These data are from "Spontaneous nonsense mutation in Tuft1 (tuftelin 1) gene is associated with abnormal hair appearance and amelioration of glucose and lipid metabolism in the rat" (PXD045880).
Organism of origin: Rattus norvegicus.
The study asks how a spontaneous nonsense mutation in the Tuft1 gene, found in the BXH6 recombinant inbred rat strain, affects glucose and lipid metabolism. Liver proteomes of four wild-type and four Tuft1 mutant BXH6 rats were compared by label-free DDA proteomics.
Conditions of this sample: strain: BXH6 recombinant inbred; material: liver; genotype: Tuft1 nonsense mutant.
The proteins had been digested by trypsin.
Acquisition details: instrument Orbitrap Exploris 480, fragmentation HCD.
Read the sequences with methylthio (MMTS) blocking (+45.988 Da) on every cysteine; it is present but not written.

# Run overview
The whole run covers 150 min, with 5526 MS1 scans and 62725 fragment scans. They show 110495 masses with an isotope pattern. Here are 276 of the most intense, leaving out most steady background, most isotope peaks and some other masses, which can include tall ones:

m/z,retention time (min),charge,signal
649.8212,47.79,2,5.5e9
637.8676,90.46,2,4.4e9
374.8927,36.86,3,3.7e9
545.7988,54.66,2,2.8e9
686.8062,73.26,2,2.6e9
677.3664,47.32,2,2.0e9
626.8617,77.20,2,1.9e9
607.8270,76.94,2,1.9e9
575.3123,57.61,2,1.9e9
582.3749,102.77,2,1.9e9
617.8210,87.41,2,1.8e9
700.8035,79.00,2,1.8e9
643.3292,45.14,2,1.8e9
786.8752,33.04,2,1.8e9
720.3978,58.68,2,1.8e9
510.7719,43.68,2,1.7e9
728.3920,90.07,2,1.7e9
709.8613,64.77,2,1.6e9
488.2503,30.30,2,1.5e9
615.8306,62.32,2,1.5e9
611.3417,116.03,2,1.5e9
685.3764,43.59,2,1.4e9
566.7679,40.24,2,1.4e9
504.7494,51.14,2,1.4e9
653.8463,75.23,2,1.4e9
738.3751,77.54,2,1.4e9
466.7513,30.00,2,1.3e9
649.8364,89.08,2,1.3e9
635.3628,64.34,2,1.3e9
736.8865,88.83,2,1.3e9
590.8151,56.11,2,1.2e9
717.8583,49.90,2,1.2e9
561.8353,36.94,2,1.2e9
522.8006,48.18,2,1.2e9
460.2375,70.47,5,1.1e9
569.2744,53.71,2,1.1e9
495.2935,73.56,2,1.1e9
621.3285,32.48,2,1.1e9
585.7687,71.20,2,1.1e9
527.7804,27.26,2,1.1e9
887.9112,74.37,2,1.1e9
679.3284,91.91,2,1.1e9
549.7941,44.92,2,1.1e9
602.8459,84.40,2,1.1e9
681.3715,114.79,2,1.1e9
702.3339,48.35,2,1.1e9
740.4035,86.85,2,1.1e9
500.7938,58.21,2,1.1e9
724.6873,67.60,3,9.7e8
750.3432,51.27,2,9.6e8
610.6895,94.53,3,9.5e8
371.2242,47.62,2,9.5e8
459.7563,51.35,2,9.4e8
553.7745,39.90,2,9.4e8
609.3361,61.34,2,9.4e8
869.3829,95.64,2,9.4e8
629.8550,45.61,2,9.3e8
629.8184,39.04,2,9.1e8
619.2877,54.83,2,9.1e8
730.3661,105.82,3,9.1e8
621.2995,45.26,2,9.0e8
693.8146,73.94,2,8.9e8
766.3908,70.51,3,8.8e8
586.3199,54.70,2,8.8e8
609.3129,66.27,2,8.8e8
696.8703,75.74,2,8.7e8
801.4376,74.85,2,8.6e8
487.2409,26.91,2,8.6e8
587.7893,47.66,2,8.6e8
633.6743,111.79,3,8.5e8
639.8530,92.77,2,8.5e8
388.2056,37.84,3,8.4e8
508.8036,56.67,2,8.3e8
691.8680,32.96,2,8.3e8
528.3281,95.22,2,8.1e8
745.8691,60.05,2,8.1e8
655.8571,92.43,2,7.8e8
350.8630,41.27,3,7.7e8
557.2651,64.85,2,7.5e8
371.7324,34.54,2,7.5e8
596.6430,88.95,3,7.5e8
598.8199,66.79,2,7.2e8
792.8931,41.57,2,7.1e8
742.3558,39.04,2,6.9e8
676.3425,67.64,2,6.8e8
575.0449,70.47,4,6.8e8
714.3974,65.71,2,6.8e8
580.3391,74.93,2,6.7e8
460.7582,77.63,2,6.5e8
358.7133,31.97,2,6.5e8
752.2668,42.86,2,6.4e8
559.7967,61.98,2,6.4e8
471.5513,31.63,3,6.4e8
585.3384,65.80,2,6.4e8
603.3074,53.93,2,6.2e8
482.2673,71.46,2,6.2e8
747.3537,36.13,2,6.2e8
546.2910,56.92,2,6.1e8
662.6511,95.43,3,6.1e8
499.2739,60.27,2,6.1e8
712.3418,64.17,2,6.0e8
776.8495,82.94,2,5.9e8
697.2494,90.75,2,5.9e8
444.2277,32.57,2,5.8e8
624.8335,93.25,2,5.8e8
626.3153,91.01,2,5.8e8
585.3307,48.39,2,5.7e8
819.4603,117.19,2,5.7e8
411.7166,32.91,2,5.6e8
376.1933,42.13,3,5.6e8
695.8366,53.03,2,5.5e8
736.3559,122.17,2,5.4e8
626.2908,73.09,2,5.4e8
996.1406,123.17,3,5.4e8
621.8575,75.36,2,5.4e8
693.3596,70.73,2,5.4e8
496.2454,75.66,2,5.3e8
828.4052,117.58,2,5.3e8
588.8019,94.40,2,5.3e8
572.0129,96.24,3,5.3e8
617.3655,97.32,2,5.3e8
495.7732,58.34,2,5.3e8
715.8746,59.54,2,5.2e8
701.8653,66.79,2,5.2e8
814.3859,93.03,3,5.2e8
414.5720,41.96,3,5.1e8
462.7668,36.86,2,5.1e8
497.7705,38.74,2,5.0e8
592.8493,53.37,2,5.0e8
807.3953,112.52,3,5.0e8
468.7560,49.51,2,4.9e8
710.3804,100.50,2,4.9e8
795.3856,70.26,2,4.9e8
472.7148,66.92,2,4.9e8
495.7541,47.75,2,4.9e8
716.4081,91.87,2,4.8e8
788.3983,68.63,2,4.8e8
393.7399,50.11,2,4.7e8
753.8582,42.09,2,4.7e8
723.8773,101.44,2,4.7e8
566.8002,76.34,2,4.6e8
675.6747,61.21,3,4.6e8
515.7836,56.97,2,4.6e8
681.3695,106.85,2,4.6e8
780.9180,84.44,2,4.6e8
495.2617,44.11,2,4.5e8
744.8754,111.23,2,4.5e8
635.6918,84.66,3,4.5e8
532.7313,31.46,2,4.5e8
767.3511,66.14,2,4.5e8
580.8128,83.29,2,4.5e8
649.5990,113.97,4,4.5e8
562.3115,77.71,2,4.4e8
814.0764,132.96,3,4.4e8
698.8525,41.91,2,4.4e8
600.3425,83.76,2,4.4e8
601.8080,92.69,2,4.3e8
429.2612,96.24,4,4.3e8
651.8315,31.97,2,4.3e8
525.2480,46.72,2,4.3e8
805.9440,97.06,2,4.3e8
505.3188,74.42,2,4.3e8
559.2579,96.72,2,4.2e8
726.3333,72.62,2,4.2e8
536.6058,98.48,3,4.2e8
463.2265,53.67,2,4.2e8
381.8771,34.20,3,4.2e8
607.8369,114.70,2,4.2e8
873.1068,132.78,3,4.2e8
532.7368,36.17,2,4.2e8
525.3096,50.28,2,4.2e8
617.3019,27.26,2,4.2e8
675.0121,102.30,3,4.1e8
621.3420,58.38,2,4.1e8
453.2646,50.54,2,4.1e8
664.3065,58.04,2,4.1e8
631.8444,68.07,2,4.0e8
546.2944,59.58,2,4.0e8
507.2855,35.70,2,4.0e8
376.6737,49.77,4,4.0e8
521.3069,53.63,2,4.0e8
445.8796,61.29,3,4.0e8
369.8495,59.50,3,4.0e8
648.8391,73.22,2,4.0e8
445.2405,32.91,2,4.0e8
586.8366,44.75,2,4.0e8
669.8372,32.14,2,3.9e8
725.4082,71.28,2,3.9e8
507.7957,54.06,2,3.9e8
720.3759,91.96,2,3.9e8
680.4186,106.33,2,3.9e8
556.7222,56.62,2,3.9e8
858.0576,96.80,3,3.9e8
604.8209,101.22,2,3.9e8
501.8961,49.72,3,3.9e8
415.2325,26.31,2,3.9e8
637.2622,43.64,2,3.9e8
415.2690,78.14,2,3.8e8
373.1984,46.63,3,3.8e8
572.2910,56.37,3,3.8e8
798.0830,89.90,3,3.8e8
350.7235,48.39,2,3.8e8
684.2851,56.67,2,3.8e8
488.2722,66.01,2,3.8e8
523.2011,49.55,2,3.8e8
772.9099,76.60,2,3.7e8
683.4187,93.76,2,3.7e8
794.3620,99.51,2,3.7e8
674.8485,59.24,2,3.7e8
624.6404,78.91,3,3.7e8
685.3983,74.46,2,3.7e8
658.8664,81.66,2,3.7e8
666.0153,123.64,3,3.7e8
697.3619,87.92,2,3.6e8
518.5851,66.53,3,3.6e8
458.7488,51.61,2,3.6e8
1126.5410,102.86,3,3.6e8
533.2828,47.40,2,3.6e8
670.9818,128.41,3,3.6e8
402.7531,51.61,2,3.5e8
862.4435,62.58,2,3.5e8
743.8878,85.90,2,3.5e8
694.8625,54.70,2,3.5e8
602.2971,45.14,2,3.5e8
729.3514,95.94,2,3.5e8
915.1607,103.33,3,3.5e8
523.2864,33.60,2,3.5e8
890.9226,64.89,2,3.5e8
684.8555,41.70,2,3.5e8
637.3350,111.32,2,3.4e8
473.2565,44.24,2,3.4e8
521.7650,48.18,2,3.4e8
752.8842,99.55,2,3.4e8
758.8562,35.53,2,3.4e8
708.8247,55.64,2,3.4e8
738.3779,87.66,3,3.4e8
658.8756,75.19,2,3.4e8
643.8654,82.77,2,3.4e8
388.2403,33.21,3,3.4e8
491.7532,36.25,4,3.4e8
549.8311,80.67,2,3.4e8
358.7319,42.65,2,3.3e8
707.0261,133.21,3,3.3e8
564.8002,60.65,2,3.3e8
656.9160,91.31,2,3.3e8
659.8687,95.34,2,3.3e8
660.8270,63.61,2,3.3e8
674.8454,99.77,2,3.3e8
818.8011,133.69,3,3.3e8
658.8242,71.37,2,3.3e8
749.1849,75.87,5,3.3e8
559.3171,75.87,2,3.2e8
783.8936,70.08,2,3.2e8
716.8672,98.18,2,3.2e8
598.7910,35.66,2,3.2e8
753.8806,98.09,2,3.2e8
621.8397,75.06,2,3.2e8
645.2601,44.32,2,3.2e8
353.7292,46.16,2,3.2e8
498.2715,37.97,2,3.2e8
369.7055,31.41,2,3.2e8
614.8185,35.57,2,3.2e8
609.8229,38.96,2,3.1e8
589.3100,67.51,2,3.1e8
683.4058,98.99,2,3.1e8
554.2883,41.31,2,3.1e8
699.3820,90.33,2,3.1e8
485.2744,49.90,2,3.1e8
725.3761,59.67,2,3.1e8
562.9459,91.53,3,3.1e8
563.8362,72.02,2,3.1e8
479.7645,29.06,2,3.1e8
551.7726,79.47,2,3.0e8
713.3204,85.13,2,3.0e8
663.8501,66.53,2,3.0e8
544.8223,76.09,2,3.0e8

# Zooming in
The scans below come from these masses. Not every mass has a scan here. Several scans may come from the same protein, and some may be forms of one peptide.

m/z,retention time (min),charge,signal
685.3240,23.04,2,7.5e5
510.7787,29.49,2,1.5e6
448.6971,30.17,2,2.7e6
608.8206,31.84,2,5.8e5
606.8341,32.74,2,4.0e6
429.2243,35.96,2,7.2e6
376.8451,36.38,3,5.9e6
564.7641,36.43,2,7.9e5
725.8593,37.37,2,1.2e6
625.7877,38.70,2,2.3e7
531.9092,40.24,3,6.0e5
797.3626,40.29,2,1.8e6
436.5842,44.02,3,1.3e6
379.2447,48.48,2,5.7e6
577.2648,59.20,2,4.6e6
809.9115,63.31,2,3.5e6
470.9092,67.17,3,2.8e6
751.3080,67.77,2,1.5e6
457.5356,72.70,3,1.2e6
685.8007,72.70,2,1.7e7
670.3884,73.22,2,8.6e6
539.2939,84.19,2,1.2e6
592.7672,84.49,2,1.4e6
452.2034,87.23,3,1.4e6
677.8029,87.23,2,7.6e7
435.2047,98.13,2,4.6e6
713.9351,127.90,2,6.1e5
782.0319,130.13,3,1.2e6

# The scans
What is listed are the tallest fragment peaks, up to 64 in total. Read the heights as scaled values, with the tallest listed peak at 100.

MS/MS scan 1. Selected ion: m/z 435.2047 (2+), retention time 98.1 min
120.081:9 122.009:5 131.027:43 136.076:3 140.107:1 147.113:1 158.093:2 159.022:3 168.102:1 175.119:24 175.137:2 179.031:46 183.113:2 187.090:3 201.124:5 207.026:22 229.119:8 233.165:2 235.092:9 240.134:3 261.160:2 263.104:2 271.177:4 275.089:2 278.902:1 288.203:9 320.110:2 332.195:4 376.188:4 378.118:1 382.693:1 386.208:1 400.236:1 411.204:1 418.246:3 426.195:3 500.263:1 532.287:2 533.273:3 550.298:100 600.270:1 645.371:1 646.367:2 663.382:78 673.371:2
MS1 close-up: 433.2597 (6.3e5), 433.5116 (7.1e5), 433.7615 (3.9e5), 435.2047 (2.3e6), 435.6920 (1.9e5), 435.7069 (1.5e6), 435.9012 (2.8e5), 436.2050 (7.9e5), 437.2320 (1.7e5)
Peaks accounted for:
  175.119 y1
  288.203 y2
  550.298 y4
  663.382 y5
  332.195 y5++
  207.026 b2
  320.110 b3
  158.093 y1-NH3
  271.177 y2-NH3
  418.246 y3-NH3
  532.287 y4-H2O
  533.273 y4-NH3
  645.371 y5-H2O
  179.031 a2
  426.195 parent-H2O++
  201.124 int. LD-CO
  229.119 int. LD
  233.165 int. FL-CO
  261.160 int. FL
  263.104 int. DF
  376.188 int. LDF
  378.118 int. CLD
  120.081 immonium F
Likeliest peptide: GCLDFLR, 0.80
Protein: Threonine--tRNA ligase 1, cytoplasmic (Tars1, Q5XHY5) (or a close relative), if the peptide is right

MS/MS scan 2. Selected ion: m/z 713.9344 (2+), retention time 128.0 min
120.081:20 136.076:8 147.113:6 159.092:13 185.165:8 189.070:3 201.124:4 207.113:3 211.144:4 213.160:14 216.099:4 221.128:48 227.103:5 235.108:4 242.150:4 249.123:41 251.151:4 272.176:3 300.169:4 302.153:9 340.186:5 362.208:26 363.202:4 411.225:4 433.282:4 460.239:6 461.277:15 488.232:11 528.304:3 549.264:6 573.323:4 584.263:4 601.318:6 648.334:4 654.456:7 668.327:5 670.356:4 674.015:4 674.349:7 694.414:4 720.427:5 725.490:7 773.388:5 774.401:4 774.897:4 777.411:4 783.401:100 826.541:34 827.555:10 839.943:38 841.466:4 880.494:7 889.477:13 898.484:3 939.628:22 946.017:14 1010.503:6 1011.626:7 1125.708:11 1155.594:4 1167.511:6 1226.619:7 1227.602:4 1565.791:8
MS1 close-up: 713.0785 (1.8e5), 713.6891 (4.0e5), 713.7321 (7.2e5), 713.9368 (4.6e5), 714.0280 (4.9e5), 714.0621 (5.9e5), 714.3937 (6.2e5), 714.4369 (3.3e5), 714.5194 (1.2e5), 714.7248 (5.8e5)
Peaks accounted for:
  147.113 y1
  654.456 y6
  725.490 y7
  826.541 y8
  939.628 y9
  1125.708 y10
  189.070 b2
  302.153 b3
  488.232 b4
  601.318 b5
  460.239 a4
  573.323 a5
  159.092 immonium W
Likeliest peptide: MGLWITAPIALLK, 0.99
Protein: CDP-diacylglycerol--inositol 3-phosphatidyltransferase (Cdipt, P70500)

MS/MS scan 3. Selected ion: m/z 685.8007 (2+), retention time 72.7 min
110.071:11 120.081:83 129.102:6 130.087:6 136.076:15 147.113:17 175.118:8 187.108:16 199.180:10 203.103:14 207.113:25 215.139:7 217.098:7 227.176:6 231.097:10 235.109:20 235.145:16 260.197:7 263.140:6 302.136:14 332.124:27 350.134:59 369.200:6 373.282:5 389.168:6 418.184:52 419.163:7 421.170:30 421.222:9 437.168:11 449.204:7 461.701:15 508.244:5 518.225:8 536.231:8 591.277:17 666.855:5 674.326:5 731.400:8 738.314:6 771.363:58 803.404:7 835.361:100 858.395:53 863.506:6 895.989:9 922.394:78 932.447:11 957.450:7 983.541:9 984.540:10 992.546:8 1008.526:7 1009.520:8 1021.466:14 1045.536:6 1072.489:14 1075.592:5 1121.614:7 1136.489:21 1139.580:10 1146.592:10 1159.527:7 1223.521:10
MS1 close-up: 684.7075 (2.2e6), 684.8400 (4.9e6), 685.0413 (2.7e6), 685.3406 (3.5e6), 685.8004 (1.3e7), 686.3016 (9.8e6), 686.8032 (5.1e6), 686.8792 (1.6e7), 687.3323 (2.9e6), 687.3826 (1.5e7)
Peaks accounted for:
  175.118 y1
  421.170 y3
  591.277 y5
  738.314 y6
  835.361 y7
  418.184 y7++
  922.394 y8
  461.701 y8++
  1021.466 y9
  1136.489 y10
  1223.521 y11
  235.109 b2
  350.134 b3
  449.204 b4
  536.231 b5
  771.363 y7-CH4SO
  858.395 y8-CH4SO
  1072.489 y10-CH4SO
  1159.527 y11-CH4SO
  217.098 b2-H2O
  332.124 b3-H2O
  518.225 b5-H2O
  207.113 a2
  187.108 int. VS
  302.136 int. SDV
  389.168 int. SDVS
  120.081 immonium F
Likeliest peptide: FSDVSPM[+15.9949]GLPCR, 0.99
Protein: Cytochrome P450 2B3 (Cyp2b3, P13107)

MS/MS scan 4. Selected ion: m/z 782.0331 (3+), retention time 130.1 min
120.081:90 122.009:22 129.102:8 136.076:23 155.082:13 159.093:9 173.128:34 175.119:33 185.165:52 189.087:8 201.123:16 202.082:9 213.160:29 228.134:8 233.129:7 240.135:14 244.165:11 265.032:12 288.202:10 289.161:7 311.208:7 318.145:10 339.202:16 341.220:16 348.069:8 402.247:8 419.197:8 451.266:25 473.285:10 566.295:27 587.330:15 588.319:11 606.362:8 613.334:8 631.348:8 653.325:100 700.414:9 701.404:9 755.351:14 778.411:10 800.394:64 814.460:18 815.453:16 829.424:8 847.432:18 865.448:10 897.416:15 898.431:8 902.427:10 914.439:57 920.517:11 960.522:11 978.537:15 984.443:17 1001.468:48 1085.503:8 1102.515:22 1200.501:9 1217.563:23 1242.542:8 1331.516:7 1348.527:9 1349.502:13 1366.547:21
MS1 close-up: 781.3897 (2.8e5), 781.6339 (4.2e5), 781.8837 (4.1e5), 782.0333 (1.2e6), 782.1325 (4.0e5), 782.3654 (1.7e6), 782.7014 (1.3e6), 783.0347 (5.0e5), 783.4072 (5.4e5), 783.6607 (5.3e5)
Peaks accounted for:
  175.119 y1
  288.202 y2
  451.266 y3
  566.295 y4
  653.325 y5
  800.394 y6
  914.439 y7
  1001.468 y8
  1102.515 y9
  1366.547 y11
  213.160 b2
  631.348 b6
  778.411 b7
  865.448 b8
  978.537 b9
  1242.542 b11
  897.416 y7-NH3
  984.443 y8-NH3
  1085.503 y9-NH3
  1200.501 y10-NH3
  1348.527 y11-H2O
  1349.502 y11-NH3
  613.334 b6-H2O
  847.432 b8-H2O
  960.522 b9-H2O
  185.165 a2
  155.082 int. GP
  173.128 int. SI-CO
  189.087 int. TS
  201.123 int. SI
  202.082 int. SN
  265.032 int. CD
  318.145 int. GPY
  120.081 immonium F
  136.076 immonium Y
Likeliest peptide: VLGPYTFSICDTSNFSDYIR, 0.90
Protein: Ubiquitin-like modifier-activating enzyme 1 (Uba1, Q5U300)

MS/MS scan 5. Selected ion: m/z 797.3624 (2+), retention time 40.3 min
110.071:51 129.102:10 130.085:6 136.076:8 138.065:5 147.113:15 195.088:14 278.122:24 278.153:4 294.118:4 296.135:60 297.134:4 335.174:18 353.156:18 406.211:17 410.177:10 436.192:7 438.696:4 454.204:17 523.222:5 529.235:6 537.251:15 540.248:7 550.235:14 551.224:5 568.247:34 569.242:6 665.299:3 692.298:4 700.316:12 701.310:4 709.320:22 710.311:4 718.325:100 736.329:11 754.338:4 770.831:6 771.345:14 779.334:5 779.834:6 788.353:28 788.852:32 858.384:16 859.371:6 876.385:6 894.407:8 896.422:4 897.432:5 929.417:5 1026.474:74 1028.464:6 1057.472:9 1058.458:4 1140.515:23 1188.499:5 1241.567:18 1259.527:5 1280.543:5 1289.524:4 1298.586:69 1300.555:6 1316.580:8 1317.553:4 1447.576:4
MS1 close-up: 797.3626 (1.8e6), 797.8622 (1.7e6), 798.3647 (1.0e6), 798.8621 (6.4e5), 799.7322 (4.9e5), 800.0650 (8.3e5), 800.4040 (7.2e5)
Peaks accounted for:
  147.113 y1
  278.153 y2
  335.174 y3
  406.211 y4
  537.251 y5
  700.316 y6
  771.345 y7
  858.384 y8
  929.417 y9
  1026.474 y10
  1140.515 y11
  1241.567 y12
  1298.586 y13
  718.325 y14++
  296.135 b3
  353.156 b4
  454.204 b5
  568.247 b6
  665.299 b7
  736.329 b8
  894.407 b10
  1057.472 b11
  529.235 b11++
  1188.499 b12
  129.102 y1-H2O
  130.085 y1-NH3
  709.320 y14-H2O++
  278.122 b3-H2O
  436.192 b5-H2O
  550.235 b6-H2O
  551.224 b6-NH3
  438.696 b10-H2O++
  540.248 a6
  788.353 parent-H2O++
  788.852 parent-NH3++
  195.088 int. HG
  410.177 int. HGTN
  110.071 immonium H
  136.076 immonium Y
Likeliest peptide: SAHGTNPASAYMAGMK, 0.99
Protein: Glycine cleavage system P protein (Gldc, D4A5Q9)

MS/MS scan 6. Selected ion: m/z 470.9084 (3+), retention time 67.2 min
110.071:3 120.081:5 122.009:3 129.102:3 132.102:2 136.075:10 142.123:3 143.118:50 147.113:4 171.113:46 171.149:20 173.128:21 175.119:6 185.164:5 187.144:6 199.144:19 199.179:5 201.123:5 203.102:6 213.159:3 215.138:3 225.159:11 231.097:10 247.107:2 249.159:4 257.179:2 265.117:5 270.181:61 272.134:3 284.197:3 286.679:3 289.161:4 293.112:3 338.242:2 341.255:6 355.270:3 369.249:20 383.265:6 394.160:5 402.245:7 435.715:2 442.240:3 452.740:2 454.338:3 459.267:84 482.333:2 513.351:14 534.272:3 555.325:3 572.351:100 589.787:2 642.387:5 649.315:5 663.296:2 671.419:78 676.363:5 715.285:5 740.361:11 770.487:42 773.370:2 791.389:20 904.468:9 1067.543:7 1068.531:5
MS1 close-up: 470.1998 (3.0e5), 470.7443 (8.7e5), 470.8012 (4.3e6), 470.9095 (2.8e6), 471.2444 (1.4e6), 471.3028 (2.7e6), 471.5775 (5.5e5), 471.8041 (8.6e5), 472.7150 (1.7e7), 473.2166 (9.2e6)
Peaks accounted for:
  147.113 y1
  513.351 y4
  257.179 y4++
  642.387 y5
  791.389 y6
  904.468 y7
  452.740 y7++
  1067.543 y8
  534.272 y8++
  649.315 y10++
  215.138 b2
  129.102 y1-H2O
  773.370 y6-H2O
  589.787 y9-H2O++
  187.144 a2
  136.075 immonium Y
Likeliest peptide: ITEYLCEPLRK, 0.90
Protein: AP-2 complex subunit beta (Ap2b1, P62944) (or a close relative)
Probable second peptide in the scan: GIVVLGINR (2+), giving b2 171.113, y1 175.119, b3 270.181, y2 289.161, b4 369.249, y3 402.245, y4 459.267, b5 482.333, y5 572.351, y6 671.419, y7 770.487

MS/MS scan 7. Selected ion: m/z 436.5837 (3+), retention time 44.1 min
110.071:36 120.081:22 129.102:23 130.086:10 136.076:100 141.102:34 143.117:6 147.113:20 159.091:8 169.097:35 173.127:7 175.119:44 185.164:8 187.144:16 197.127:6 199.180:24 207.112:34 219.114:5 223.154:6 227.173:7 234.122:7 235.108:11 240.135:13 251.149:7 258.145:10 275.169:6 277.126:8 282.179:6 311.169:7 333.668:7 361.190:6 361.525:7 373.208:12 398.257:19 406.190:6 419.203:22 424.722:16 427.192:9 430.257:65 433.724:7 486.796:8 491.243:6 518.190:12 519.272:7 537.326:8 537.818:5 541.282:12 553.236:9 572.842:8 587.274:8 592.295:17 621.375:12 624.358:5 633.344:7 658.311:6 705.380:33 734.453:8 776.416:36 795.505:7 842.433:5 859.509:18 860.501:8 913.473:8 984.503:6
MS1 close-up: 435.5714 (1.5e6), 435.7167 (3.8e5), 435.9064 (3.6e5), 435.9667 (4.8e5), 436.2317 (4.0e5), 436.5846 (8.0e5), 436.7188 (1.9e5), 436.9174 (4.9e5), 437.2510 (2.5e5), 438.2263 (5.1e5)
Peaks accounted for:
  147.113 y1
  587.274 y5
  658.311 y6
  842.433 y8
  913.473 y9
  984.503 y10
  541.282 y11++
  361.190 y11+++
  227.173 b2
  129.102 y1-H2O
  130.086 y1-NH3
  199.180 a2
  110.071 immonium H
  361.525 y11+++ isotope
Likeliest peptide: LLPAAALASEHSK, 0.90
Protein: RB binding protein 6, ubiquitin ligase (Rbbp6, A0ABK0LEQ4)

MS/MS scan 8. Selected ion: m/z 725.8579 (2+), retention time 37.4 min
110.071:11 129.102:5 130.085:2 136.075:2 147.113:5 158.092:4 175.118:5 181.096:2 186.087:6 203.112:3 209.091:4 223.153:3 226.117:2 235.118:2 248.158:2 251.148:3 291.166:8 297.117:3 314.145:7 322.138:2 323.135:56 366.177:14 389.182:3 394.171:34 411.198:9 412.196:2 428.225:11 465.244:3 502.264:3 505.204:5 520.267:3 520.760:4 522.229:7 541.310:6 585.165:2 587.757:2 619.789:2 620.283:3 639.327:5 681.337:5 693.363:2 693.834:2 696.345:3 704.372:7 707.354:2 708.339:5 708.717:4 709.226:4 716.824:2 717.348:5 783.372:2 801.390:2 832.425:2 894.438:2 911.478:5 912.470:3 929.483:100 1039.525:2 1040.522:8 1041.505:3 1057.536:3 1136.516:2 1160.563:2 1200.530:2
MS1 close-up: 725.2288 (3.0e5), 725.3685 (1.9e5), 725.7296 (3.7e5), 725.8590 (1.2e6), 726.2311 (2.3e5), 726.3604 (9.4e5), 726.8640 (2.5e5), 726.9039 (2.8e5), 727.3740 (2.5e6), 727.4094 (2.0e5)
Peaks accounted for:
  147.113 y1
  291.166 y3
  428.225 y4
  541.310 y5
  704.372 y6
  832.425 y7
  929.483 y8
  465.244 y8++
  1057.536 y9
  209.091 b2
  323.135 b3
  394.171 b4
  522.229 b5
  129.102 y1-H2O
  130.085 y1-NH3
  411.198 y4-NH3
  911.478 y8-H2O
  1039.525 y9-H2O
  1040.522 y9-NH3
  520.267 y9-H2O++
  520.760 y9-NH3++
  505.204 b5-NH3
  181.096 a2
  366.177 a4
  717.348 parent-NH3++
  158.092 int. NA-CO
  186.087 int. NA
  223.153 int. LH-CO
  226.117 int. QP
  251.148 int. LH
  314.145 int. NAQ
  389.182 int. PQY
  502.264 int. PQYL
  639.327 int. PQYLH
  696.345 int. PQYLHG
  110.071 immonium H
  136.075 immonium Y
Likeliest peptide: [-17.0265]-QPNAQPQYLHGSK, 0.99
Protein: Cytoplasmic FMR1-interacting protein (Cyfip1, A0ABK0LKV3)

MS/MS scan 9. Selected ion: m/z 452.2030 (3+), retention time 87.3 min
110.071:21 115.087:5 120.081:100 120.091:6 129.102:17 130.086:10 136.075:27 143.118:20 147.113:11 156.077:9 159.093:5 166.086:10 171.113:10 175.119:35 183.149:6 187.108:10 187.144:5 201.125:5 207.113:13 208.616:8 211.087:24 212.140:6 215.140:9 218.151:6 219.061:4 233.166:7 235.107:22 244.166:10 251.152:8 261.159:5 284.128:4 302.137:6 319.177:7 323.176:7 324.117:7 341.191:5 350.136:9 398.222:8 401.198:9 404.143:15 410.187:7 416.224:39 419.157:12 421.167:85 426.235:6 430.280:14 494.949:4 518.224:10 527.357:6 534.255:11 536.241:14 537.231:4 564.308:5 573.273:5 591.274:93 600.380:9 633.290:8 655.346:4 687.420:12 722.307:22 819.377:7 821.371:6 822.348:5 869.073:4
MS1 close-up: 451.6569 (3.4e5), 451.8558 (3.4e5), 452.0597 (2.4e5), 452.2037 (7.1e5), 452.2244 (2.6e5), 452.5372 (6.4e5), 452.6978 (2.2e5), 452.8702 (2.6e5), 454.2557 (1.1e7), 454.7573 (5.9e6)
Against scan 3, this peptide measures about 16.00 Da lighter. Recurring here: scan 3's b2, b3, b5, y1, y3 and y5. Moved by the same mass, divided by the ion's charge: scan 3's y6 to 722.307, y7 to 819.377, y7++ to 410.187.
Peaks accounted for:
  175.119 y1
  324.117 y2
  421.167 y3
  211.087 y3++
  534.255 y4
  591.274 y5
  722.307 y6
  819.377 y7
  410.187 y7++
  235.107 b2
  350.136 b3
  536.241 b5
  633.290 b6
  404.143 y3-NH3
  518.224 b5-H2O
  207.113 a2
  143.118 int. GL-CO
  171.113 int. GL
  187.108 int. VS
  302.137 int. SDV
  120.081 immonium F
Likeliest peptide: FSDVSPMGLPCR, 0.99
Protein: Cytochrome P450 2B3 (Cyp2b3, P13107)

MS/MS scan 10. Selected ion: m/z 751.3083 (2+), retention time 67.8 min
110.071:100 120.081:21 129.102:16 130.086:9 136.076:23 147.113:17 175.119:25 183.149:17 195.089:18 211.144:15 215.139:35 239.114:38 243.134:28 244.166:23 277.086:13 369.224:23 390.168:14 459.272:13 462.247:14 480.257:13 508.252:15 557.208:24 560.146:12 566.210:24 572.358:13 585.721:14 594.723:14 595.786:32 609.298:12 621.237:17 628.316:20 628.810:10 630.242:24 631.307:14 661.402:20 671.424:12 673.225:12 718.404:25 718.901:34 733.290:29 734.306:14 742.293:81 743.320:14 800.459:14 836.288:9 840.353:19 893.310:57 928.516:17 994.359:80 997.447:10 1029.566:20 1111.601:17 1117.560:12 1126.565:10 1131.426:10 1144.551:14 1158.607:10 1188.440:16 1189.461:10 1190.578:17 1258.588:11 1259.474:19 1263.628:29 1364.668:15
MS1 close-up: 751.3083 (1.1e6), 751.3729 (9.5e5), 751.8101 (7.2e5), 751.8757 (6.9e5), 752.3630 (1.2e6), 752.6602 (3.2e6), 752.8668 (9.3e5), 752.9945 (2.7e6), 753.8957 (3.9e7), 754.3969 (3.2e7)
Peaks accounted for:
  175.119 y1
  560.146 y4
  673.225 y5
  836.288 y6
  893.310 y7
  994.359 y8
  1131.426 y9
  566.210 y9++
  1188.440 y10
  594.723 y10++
  1259.474 y11
  630.242 y11++
  243.134 b2
  508.252 b5
  609.298 b6
  557.208 y9-H2O++
  585.721 y10-H2O++
  621.237 y11-H2O++
  215.139 a2
  480.257 a5
  742.293 parent-H2O++
  195.089 int. GH
  239.114 int. HT
  110.071 immonium H
  136.076 immonium Y
Likeliest peptide: ELAGHTGYLSCCR, 0.99
Protein: Guanine nucleotide-binding protein G(I)/G(S)/G(T) subunit beta-1 (Gnb1, P54311)
Probable second peptide in the scan: VDEETQEVLGNLR (2+), giving y6 671.424, y7 800.459, y8 928.516, y9 1029.566, y10 1158.607

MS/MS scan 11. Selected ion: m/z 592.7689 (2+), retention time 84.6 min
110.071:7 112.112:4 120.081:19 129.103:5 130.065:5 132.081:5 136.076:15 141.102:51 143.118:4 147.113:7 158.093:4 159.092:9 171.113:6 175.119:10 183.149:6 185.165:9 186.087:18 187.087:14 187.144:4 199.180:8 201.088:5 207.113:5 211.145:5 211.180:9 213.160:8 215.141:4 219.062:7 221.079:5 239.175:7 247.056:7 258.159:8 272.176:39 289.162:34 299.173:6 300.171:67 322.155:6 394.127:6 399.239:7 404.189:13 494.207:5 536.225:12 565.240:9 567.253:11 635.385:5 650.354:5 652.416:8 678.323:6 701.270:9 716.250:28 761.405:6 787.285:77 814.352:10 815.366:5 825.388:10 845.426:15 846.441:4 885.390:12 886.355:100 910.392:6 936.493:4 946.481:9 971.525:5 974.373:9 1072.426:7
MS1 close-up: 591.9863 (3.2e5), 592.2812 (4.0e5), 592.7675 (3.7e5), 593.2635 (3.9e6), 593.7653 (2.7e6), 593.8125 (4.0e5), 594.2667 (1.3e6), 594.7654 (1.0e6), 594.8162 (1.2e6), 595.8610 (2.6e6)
Peaks accounted for:
  175.119 y1
  322.155 y2
  494.207 y4
  565.240 y5
  678.323 y6
  825.388 y7
  536.225 y9++
  211.145 b2
  158.093 y1-NH3
  404.189 y7-H2O++
  910.392 y8-CH4SO
  183.149 a2
  120.081 immonium F
Likeliest peptide: IPCFLAGDM[+15.9949]R, 0.90
Protein: Myeloperoxidase (Mpo, A0A0G2K1A2)

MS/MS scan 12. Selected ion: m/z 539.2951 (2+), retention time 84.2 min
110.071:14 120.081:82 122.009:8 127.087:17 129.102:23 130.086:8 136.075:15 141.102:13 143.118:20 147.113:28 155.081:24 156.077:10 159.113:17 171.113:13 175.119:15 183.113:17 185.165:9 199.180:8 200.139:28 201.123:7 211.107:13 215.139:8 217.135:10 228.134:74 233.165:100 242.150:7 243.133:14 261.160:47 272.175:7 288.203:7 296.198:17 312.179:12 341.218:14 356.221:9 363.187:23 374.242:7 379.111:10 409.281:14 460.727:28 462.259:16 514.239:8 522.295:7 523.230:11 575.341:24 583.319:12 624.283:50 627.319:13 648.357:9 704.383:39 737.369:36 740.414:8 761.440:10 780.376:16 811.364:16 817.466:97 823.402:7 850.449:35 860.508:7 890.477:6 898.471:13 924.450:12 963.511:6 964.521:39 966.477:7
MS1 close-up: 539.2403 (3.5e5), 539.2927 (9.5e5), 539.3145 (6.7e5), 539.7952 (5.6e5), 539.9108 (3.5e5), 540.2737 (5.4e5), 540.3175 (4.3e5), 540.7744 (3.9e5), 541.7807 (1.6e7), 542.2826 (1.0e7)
Peaks accounted for:
  147.113 y1
  374.242 y3
  523.230 y4
  624.283 y5
  737.369 y6
  850.449 y7
  228.134 b2
  341.218 b3
  129.102 y1-H2O
  130.086 y1-NH3
  211.107 b2-NH3
  200.139 a2
  379.111 int. TCQ
Likeliest peptide: LNLLTCQVK, 0.99
Protein: Arf-GAP with SH3 domain, ANK repeat and PH domain-containing protein 1 (Asap1, Q1AAU6)

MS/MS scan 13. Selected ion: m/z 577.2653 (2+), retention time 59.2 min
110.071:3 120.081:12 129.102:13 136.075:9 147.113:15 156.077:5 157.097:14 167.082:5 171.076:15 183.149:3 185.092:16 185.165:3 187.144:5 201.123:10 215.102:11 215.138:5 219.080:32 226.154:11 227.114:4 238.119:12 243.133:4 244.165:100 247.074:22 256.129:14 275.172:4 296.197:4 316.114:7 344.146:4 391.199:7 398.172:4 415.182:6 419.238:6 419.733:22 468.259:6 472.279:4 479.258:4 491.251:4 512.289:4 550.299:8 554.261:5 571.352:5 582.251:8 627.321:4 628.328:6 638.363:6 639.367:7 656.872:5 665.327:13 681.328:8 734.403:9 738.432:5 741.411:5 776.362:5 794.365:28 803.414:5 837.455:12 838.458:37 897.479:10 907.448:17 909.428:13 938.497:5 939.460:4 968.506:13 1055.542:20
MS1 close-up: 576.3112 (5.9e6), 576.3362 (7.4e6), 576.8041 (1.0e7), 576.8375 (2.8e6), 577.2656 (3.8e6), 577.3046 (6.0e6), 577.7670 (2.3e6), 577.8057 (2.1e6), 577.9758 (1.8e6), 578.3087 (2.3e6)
Peaks accounted for:
  147.113 y1
  275.172 y2
  479.258 y4
  550.299 y5
  665.327 y6
  794.365 y7
  907.448 y8
  247.074 b2
  129.102 y1-H2O
  776.362 y7-H2O
  219.080 a2
  316.114 int. EDA
  120.081 immonium F
Likeliest peptide: DMIEDAGFQK, 0.99
Protein: 2-methoxy-6-polyprenyl-1,4-benzoquinol methylase, mitochondrial (Coq5, Q4G064)

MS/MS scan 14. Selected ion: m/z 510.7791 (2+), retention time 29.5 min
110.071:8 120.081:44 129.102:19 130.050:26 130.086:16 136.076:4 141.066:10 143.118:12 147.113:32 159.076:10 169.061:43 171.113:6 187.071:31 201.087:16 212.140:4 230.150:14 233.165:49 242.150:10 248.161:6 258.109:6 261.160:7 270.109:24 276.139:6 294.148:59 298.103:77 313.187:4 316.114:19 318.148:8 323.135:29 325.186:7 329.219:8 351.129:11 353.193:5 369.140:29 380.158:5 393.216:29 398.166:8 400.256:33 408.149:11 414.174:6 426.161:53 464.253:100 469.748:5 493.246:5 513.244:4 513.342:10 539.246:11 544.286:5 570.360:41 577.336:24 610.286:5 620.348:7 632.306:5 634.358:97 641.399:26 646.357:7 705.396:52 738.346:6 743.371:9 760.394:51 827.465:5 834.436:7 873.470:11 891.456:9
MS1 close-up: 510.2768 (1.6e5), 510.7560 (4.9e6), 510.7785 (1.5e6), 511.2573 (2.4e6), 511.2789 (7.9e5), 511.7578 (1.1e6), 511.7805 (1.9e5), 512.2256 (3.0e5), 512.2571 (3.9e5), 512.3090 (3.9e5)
Peaks accounted for:
  147.113 y1
  248.161 y2
  646.357 y6
  760.394 y7
  873.470 y8
  261.160 b2
  129.102 y1-H2O
  130.086 y1-NH3
  230.150 y2-H2O
  329.219 y3-H2O
  400.256 y4-H2O
  743.371 y7-NH3
  233.165 a2
  414.174 int. NNNA
  120.081 immonium F
Likeliest peptide: FINNNAVTK, 0.99
Protein: Cullin-1 (Cul1, A0A8I5Y0H0)
Probable second peptide in the scan: EGEAGIAVM[+15.9949]K (2+), giving b2 187.071, y2 294.148, b3 316.114, y3 393.216, y4 464.253, y5 577.336, y6 634.358, y7 705.396, y8 834.436, y9 891.456

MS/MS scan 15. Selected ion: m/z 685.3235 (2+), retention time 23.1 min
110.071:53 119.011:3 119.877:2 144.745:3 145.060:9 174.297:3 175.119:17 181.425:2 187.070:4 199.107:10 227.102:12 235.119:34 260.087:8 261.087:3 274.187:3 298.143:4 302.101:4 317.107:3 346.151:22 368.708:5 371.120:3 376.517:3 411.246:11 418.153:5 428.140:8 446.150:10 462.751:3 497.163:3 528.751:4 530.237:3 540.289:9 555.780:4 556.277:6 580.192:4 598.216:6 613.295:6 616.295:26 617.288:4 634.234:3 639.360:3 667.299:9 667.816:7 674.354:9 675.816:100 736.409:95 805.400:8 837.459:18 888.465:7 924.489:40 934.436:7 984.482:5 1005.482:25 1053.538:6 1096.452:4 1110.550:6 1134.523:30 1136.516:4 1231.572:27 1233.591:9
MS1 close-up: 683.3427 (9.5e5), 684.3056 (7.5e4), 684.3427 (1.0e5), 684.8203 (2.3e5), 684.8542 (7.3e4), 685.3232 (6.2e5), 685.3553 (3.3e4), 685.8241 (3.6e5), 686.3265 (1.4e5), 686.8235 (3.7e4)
Peaks accounted for:
  175.119 y1
  274.187 y2
  411.246 y3
  540.289 y4
  639.360 y5
  736.409 y6
  368.708 y6++
  837.459 y7
  924.489 y8
  462.751 y8++
  1053.538 y9
  1110.550 y10
  555.780 y10++
  613.295 y11++
  145.060 b2
  260.087 b3
  317.107 b4
  446.150 b5
  634.234 b7
  1096.452 b11
  428.140 b5-H2O
  187.070 int. GE
  199.107 int. TP
  110.071 immonium H
  556.277 y10++ isotope
Likeliest peptide: SGDGESTPVEHVR, 0.99
Protein: Cytoplasmic FMR1-interacting protein (Cyfip1, A0ABK0LKV3)

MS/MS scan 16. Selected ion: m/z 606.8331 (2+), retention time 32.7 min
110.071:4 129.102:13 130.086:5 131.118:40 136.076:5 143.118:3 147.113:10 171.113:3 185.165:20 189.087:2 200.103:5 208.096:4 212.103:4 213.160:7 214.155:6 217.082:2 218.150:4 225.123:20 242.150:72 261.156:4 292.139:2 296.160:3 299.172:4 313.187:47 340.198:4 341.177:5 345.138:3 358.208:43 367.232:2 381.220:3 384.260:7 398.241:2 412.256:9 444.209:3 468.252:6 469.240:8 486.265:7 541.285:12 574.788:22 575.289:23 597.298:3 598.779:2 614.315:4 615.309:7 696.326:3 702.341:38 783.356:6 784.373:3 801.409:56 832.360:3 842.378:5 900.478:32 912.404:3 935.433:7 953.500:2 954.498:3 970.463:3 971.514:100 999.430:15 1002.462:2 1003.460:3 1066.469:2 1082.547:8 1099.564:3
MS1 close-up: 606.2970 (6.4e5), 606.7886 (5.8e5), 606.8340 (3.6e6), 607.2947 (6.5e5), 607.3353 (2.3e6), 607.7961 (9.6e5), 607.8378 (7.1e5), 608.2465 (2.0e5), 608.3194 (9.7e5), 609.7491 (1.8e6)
Peaks accounted for:
  147.113 y1
  261.156 y2
  358.208 y3
  486.265 y4
  615.309 y5
  702.341 y6
  801.409 y7
  900.478 y8
  971.514 y9
  1099.564 y10
  242.150 b2
  313.187 b3
  412.256 b4
  129.102 y1-H2O
  130.086 y1-NH3
  340.198 y3-H2O
  341.177 y3-NH3
  469.240 y4-NH3
  597.298 y5-H2O
  953.500 y9-H2O
  1082.547 y10-NH3
  541.285 y10-H2O++
  225.123 b2-NH3
  296.160 b3-NH3
  214.155 a2
  384.260 a4
  143.118 int. AV-CO
  171.113 int. AV
  189.087 int. SE-CO
  200.103 int. QA
  212.103 int. PN
  217.082 int. SE
  299.172 int. QAV
  345.138 int. SEQ
  398.241 int. QAVV
  444.209 int. VSEQ
Likeliest peptide: LQAVVSEQPNK, 0.99
Protein: Kinectin 1 (Ktn1, A0A8I6A4W2)

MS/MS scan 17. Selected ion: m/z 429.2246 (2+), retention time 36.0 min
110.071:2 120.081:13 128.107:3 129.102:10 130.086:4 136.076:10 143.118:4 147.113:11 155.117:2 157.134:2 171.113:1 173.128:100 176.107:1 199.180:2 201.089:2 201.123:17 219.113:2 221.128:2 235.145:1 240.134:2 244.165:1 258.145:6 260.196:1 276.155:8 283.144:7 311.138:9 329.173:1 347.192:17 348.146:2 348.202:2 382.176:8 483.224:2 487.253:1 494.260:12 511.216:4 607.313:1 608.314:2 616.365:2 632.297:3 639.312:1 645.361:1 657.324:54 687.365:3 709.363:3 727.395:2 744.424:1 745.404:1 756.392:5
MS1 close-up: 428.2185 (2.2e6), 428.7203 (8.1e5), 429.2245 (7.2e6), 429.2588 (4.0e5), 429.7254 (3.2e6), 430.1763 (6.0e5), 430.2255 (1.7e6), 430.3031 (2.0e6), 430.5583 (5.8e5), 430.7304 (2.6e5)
Peaks accounted for:
  147.113 y1
  276.155 y2
  347.192 y3
  494.260 y4
  657.324 y5
  756.392 y6
  201.123 b2
  129.102 y1-H2O
  130.086 y1-NH3
  258.145 y2-H2O
  639.312 y5-H2O
  173.128 a2
  201.089 int. AE
  219.113 int. FA
  283.144 int. YF-CO
  311.138 int. YF
  382.176 int. YFA
  511.216 int. YFAE
  120.081 immonium F
  136.076 immonium Y
Likeliest peptide: TVYFAEK, 0.95
Protein: Cysteine-rich protein 2 (Crip2, P36201)

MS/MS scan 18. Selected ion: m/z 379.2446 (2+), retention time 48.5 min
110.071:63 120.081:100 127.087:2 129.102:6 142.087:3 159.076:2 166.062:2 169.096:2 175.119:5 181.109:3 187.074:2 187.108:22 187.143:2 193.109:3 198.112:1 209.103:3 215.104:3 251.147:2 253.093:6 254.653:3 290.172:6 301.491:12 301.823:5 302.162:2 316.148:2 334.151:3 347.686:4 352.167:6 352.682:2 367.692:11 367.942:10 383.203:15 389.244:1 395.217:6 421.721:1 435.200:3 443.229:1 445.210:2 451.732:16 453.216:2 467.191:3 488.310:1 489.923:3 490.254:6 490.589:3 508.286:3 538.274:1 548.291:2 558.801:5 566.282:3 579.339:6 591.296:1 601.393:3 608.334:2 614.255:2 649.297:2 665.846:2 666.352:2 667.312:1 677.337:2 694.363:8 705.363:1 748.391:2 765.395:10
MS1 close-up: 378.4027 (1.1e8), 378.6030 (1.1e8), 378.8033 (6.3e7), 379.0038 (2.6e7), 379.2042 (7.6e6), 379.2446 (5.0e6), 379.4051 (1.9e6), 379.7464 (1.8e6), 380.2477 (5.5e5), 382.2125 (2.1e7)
Peaks accounted for:
  389.244 y3
  488.310 y4
  601.393 y5
  129.102 a2
Likeliest peptide: GVIVELK, 0.90
Protein: Glycine cleavage system P protein (Gldc, D4A5Q9)

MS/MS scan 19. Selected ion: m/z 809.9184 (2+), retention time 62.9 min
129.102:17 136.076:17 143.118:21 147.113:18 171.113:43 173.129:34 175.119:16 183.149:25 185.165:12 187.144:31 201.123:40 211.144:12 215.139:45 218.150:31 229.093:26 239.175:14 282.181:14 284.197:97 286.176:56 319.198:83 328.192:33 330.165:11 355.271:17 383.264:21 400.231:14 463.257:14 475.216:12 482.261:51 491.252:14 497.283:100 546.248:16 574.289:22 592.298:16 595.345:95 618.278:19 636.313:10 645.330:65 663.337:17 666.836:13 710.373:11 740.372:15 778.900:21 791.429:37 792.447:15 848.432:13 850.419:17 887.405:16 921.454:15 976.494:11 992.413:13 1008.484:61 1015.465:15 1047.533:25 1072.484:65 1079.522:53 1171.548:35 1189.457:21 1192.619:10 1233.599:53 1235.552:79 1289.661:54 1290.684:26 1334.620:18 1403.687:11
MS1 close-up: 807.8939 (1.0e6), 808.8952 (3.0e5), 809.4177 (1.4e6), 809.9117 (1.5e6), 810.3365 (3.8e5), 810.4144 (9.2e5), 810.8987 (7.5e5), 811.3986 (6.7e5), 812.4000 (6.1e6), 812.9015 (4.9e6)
Peaks accounted for:
  147.113 y1
  850.419 y8
  921.454 y9
  1008.484 y10
  1079.522 y11
  1192.619 y12
  1289.661 y13
  645.330 y13++
  201.123 b2
  330.165 b3
  129.102 y1-H2O
  618.278 y6-H2O
  173.129 a2
  282.181 int. PIA
  286.176 int. ATL
Likeliest peptide: SLEPIASATLESGSEK, 0.99
Protein: Conserved oligomeric Golgi complex subunit 8 (Cog8, A6IYY8)

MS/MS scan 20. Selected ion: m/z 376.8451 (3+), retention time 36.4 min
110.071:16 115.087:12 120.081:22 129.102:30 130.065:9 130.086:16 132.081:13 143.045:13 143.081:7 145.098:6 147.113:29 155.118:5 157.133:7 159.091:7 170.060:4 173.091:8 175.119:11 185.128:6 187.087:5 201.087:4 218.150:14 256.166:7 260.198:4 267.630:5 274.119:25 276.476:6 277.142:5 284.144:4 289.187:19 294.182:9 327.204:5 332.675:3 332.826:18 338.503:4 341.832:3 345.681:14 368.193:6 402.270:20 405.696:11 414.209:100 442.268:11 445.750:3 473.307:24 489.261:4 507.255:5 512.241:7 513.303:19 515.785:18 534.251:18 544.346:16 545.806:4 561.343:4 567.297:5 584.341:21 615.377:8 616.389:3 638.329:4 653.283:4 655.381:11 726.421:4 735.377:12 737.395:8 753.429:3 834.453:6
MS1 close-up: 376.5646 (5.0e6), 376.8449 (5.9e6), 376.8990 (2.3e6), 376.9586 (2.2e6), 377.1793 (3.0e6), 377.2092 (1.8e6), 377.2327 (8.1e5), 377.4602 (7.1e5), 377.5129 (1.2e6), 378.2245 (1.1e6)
Peaks accounted for:
  175.119 y1
  534.251 y4
  267.630 y4++
  345.681 y5++
  414.209 y6++
  276.476 y6+++
  507.255 y7++
  338.503 y7+++
  405.696 y6-NH3++
  274.119 a2
  110.071 immonium H
  159.091 immonium W
Likeliest peptide: DWHRPCLR, 0.99
Protein: Cysteine-rich protein 2 (Crip2, P36201)

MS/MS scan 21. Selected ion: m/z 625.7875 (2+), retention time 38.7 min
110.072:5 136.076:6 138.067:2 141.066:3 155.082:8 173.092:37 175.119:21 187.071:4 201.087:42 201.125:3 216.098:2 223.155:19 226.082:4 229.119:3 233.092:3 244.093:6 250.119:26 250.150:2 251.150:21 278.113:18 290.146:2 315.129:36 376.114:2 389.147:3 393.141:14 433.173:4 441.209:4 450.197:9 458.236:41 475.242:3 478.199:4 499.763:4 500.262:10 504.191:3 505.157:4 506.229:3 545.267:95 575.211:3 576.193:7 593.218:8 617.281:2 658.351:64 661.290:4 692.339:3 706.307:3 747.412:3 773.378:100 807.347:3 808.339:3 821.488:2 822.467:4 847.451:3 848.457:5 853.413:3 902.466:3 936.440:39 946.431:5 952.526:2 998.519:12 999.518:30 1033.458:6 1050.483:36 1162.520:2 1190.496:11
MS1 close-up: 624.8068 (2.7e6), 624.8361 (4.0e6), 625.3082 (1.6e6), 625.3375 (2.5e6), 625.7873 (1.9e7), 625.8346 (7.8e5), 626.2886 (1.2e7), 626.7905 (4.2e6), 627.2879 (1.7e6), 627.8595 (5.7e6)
Peaks accounted for:
  175.119 y1
  290.146 y2
  458.236 y4
  545.267 y5
  658.351 y6
  773.378 y7
  936.440 y8
  1050.483 y9
  201.087 b2
  315.129 b3
  593.218 b5
  706.307 b6
  441.209 y4-NH3
  1033.458 y9-NH3
  575.211 b5-H2O
  576.193 b5-NH3
  173.092 a2
  187.071 int. AD
  201.125 int. IS
  216.098 int. EN-CO
  226.082 int. EN-H2O
  229.119 int. DI
  244.093 int. EN
  250.119 int. NY-CO
  278.113 int. NY
  393.141 int. NYD
  136.076 immonium Y
Likeliest peptide: AENYDISPADR, 0.99
Protein: Ubiquitin-like modifier-activating enzyme 1 (Uba1, Q5U300)

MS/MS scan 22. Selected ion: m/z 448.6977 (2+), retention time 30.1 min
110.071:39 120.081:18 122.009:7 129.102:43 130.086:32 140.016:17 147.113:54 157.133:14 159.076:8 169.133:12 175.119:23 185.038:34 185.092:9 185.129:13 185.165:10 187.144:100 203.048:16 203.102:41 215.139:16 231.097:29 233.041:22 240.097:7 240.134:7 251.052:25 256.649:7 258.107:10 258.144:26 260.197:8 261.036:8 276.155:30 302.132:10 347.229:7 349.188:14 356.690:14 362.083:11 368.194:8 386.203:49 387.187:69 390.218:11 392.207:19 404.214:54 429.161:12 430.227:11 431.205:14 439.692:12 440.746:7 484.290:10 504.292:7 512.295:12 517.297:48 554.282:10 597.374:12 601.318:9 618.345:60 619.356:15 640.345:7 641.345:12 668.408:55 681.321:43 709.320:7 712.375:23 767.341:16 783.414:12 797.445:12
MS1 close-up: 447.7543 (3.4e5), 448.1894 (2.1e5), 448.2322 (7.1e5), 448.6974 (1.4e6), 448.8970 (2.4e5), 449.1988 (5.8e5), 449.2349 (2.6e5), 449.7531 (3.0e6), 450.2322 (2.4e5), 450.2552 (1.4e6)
Peaks accounted for:
  147.113 y1
  276.155 y2
  404.214 y3
  517.297 y4
  618.345 y5
  767.341 y6
  129.102 y1-H2O
  130.086 y1-NH3
  258.144 y2-H2O
  386.203 y3-H2O
  387.187 y3-NH3
  601.318 y5-NH3
  261.036 b2-H2O
  362.083 b3-H2O
  251.052 a2
  439.692 parent-H2O++
Likeliest peptide: ECTIQEK, 0.99
Protein: PHD finger-like domain-containing protein 5A (Phf5a, P83871)

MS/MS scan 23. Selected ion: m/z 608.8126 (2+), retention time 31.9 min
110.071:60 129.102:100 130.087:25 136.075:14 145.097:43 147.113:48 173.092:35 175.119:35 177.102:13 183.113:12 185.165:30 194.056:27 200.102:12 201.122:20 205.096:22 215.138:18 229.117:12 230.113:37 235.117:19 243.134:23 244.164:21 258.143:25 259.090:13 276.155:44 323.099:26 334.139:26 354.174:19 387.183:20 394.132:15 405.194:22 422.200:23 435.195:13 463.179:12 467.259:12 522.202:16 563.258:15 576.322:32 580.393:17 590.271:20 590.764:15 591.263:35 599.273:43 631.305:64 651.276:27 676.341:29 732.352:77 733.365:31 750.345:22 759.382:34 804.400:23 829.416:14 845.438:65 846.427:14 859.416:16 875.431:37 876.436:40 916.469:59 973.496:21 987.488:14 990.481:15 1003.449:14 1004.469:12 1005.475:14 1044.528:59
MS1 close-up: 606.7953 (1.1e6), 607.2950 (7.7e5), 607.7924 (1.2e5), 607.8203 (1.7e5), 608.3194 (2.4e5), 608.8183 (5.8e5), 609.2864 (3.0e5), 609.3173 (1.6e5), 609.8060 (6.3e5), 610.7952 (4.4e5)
Peaks accounted for:
  175.119 y1
  631.305 y5
  732.352 y6
  845.438 y7
  916.469 y8
  1044.528 y10
  173.092 b2
  230.113 b3
  354.174 b5-H2O
  467.259 b6-H2O
  145.097 a2
  200.102 int. AGA
Likeliest peptide: TAGAALTPTEER, 0.99
Protein: Unconventional myosin-IXb (Myo9b, Q63358)

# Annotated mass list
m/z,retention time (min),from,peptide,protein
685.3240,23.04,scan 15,SGDGESTPVEHVR,Cyfip1
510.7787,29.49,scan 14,FINNNAVTK,Cul1
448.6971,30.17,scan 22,ECTIQEK,Phf5a
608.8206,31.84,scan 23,TAGAALTPTEER,Myo9b
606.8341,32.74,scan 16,LQAVVSEQPNK,Ktn1
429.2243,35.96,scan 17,TVYFAEK,Crip2
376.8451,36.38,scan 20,DWHRPCLR,Crip2
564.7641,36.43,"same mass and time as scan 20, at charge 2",DWHRPCLR,Crip2
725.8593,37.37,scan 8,[-17.0265]-QPNAQPQYLHGSK,Cyfip1
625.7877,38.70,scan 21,AENYDISPADR,Uba1
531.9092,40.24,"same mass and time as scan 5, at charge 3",SAHGTNPASAYMAGMK,Gldc
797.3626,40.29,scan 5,SAHGTNPASAYMAGMK,Gldc
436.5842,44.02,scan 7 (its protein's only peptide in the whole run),LLPAAALASEHSK,Rbbp6 (rests on one peptide)
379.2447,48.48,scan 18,GVIVELK,Gldc
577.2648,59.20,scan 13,DMIEDAGFQK,Coq5
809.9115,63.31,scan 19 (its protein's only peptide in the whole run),SLEPIASATLESGSEK,Cog8 (rests on one peptide)
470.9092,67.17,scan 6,ITEYLCEPLRK,Ap2b1 (or a close relative)
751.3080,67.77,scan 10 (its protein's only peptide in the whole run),ELAGHTGYLSCCR,Gnb1 (rests on one peptide)
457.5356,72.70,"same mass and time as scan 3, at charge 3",FSDVSPM[+15.9949]GLPCR,Cyp2b3
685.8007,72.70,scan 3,FSDVSPM[+15.9949]GLPCR,Cyp2b3
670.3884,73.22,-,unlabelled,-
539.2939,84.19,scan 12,LNLLTCQVK,Asap1
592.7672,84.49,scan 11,IPCFLAGDM[+15.9949]R,Mpo
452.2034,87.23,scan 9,FSDVSPMGLPCR,Cyp2b3
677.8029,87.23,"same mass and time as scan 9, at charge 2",FSDVSPMGLPCR,Cyp2b3
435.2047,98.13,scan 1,GCLDFLR (uncertain),"Tars1 (or a close relative), if the peptide is right"
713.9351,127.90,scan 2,MGLWITAPIALLK,Cdipt
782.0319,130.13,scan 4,VLGPYTFSICDTSNFSDYIR,Uba1

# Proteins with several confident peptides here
- Scans 4 and 21: 2 peptides of Ubiquitin-like modifier-activating enzyme 1 (Uba1, Q5U300). These scans cover residues 269-288 and 870-880 of its 1058 residues.
- Scans 5 and 18: 2 peptides of Glycine cleavage system P protein (Gldc, D4A5Q9). These scans cover residues 245-251 and 653-668 of its 939 residues.
- Scans 8 and 15: 2 peptides of Cytoplasmic FMR1-interacting protein (Cyfip1, A0ABK0LKV3). These scans cover residues 887-899 and 1235-1247 of its 1260 residues.
- Scans 17 and 20: 2 peptides of Cysteine-rich protein 2 (Crip2, P36201). These scans cover residues 11-17 and 145-152 of its 208 residues.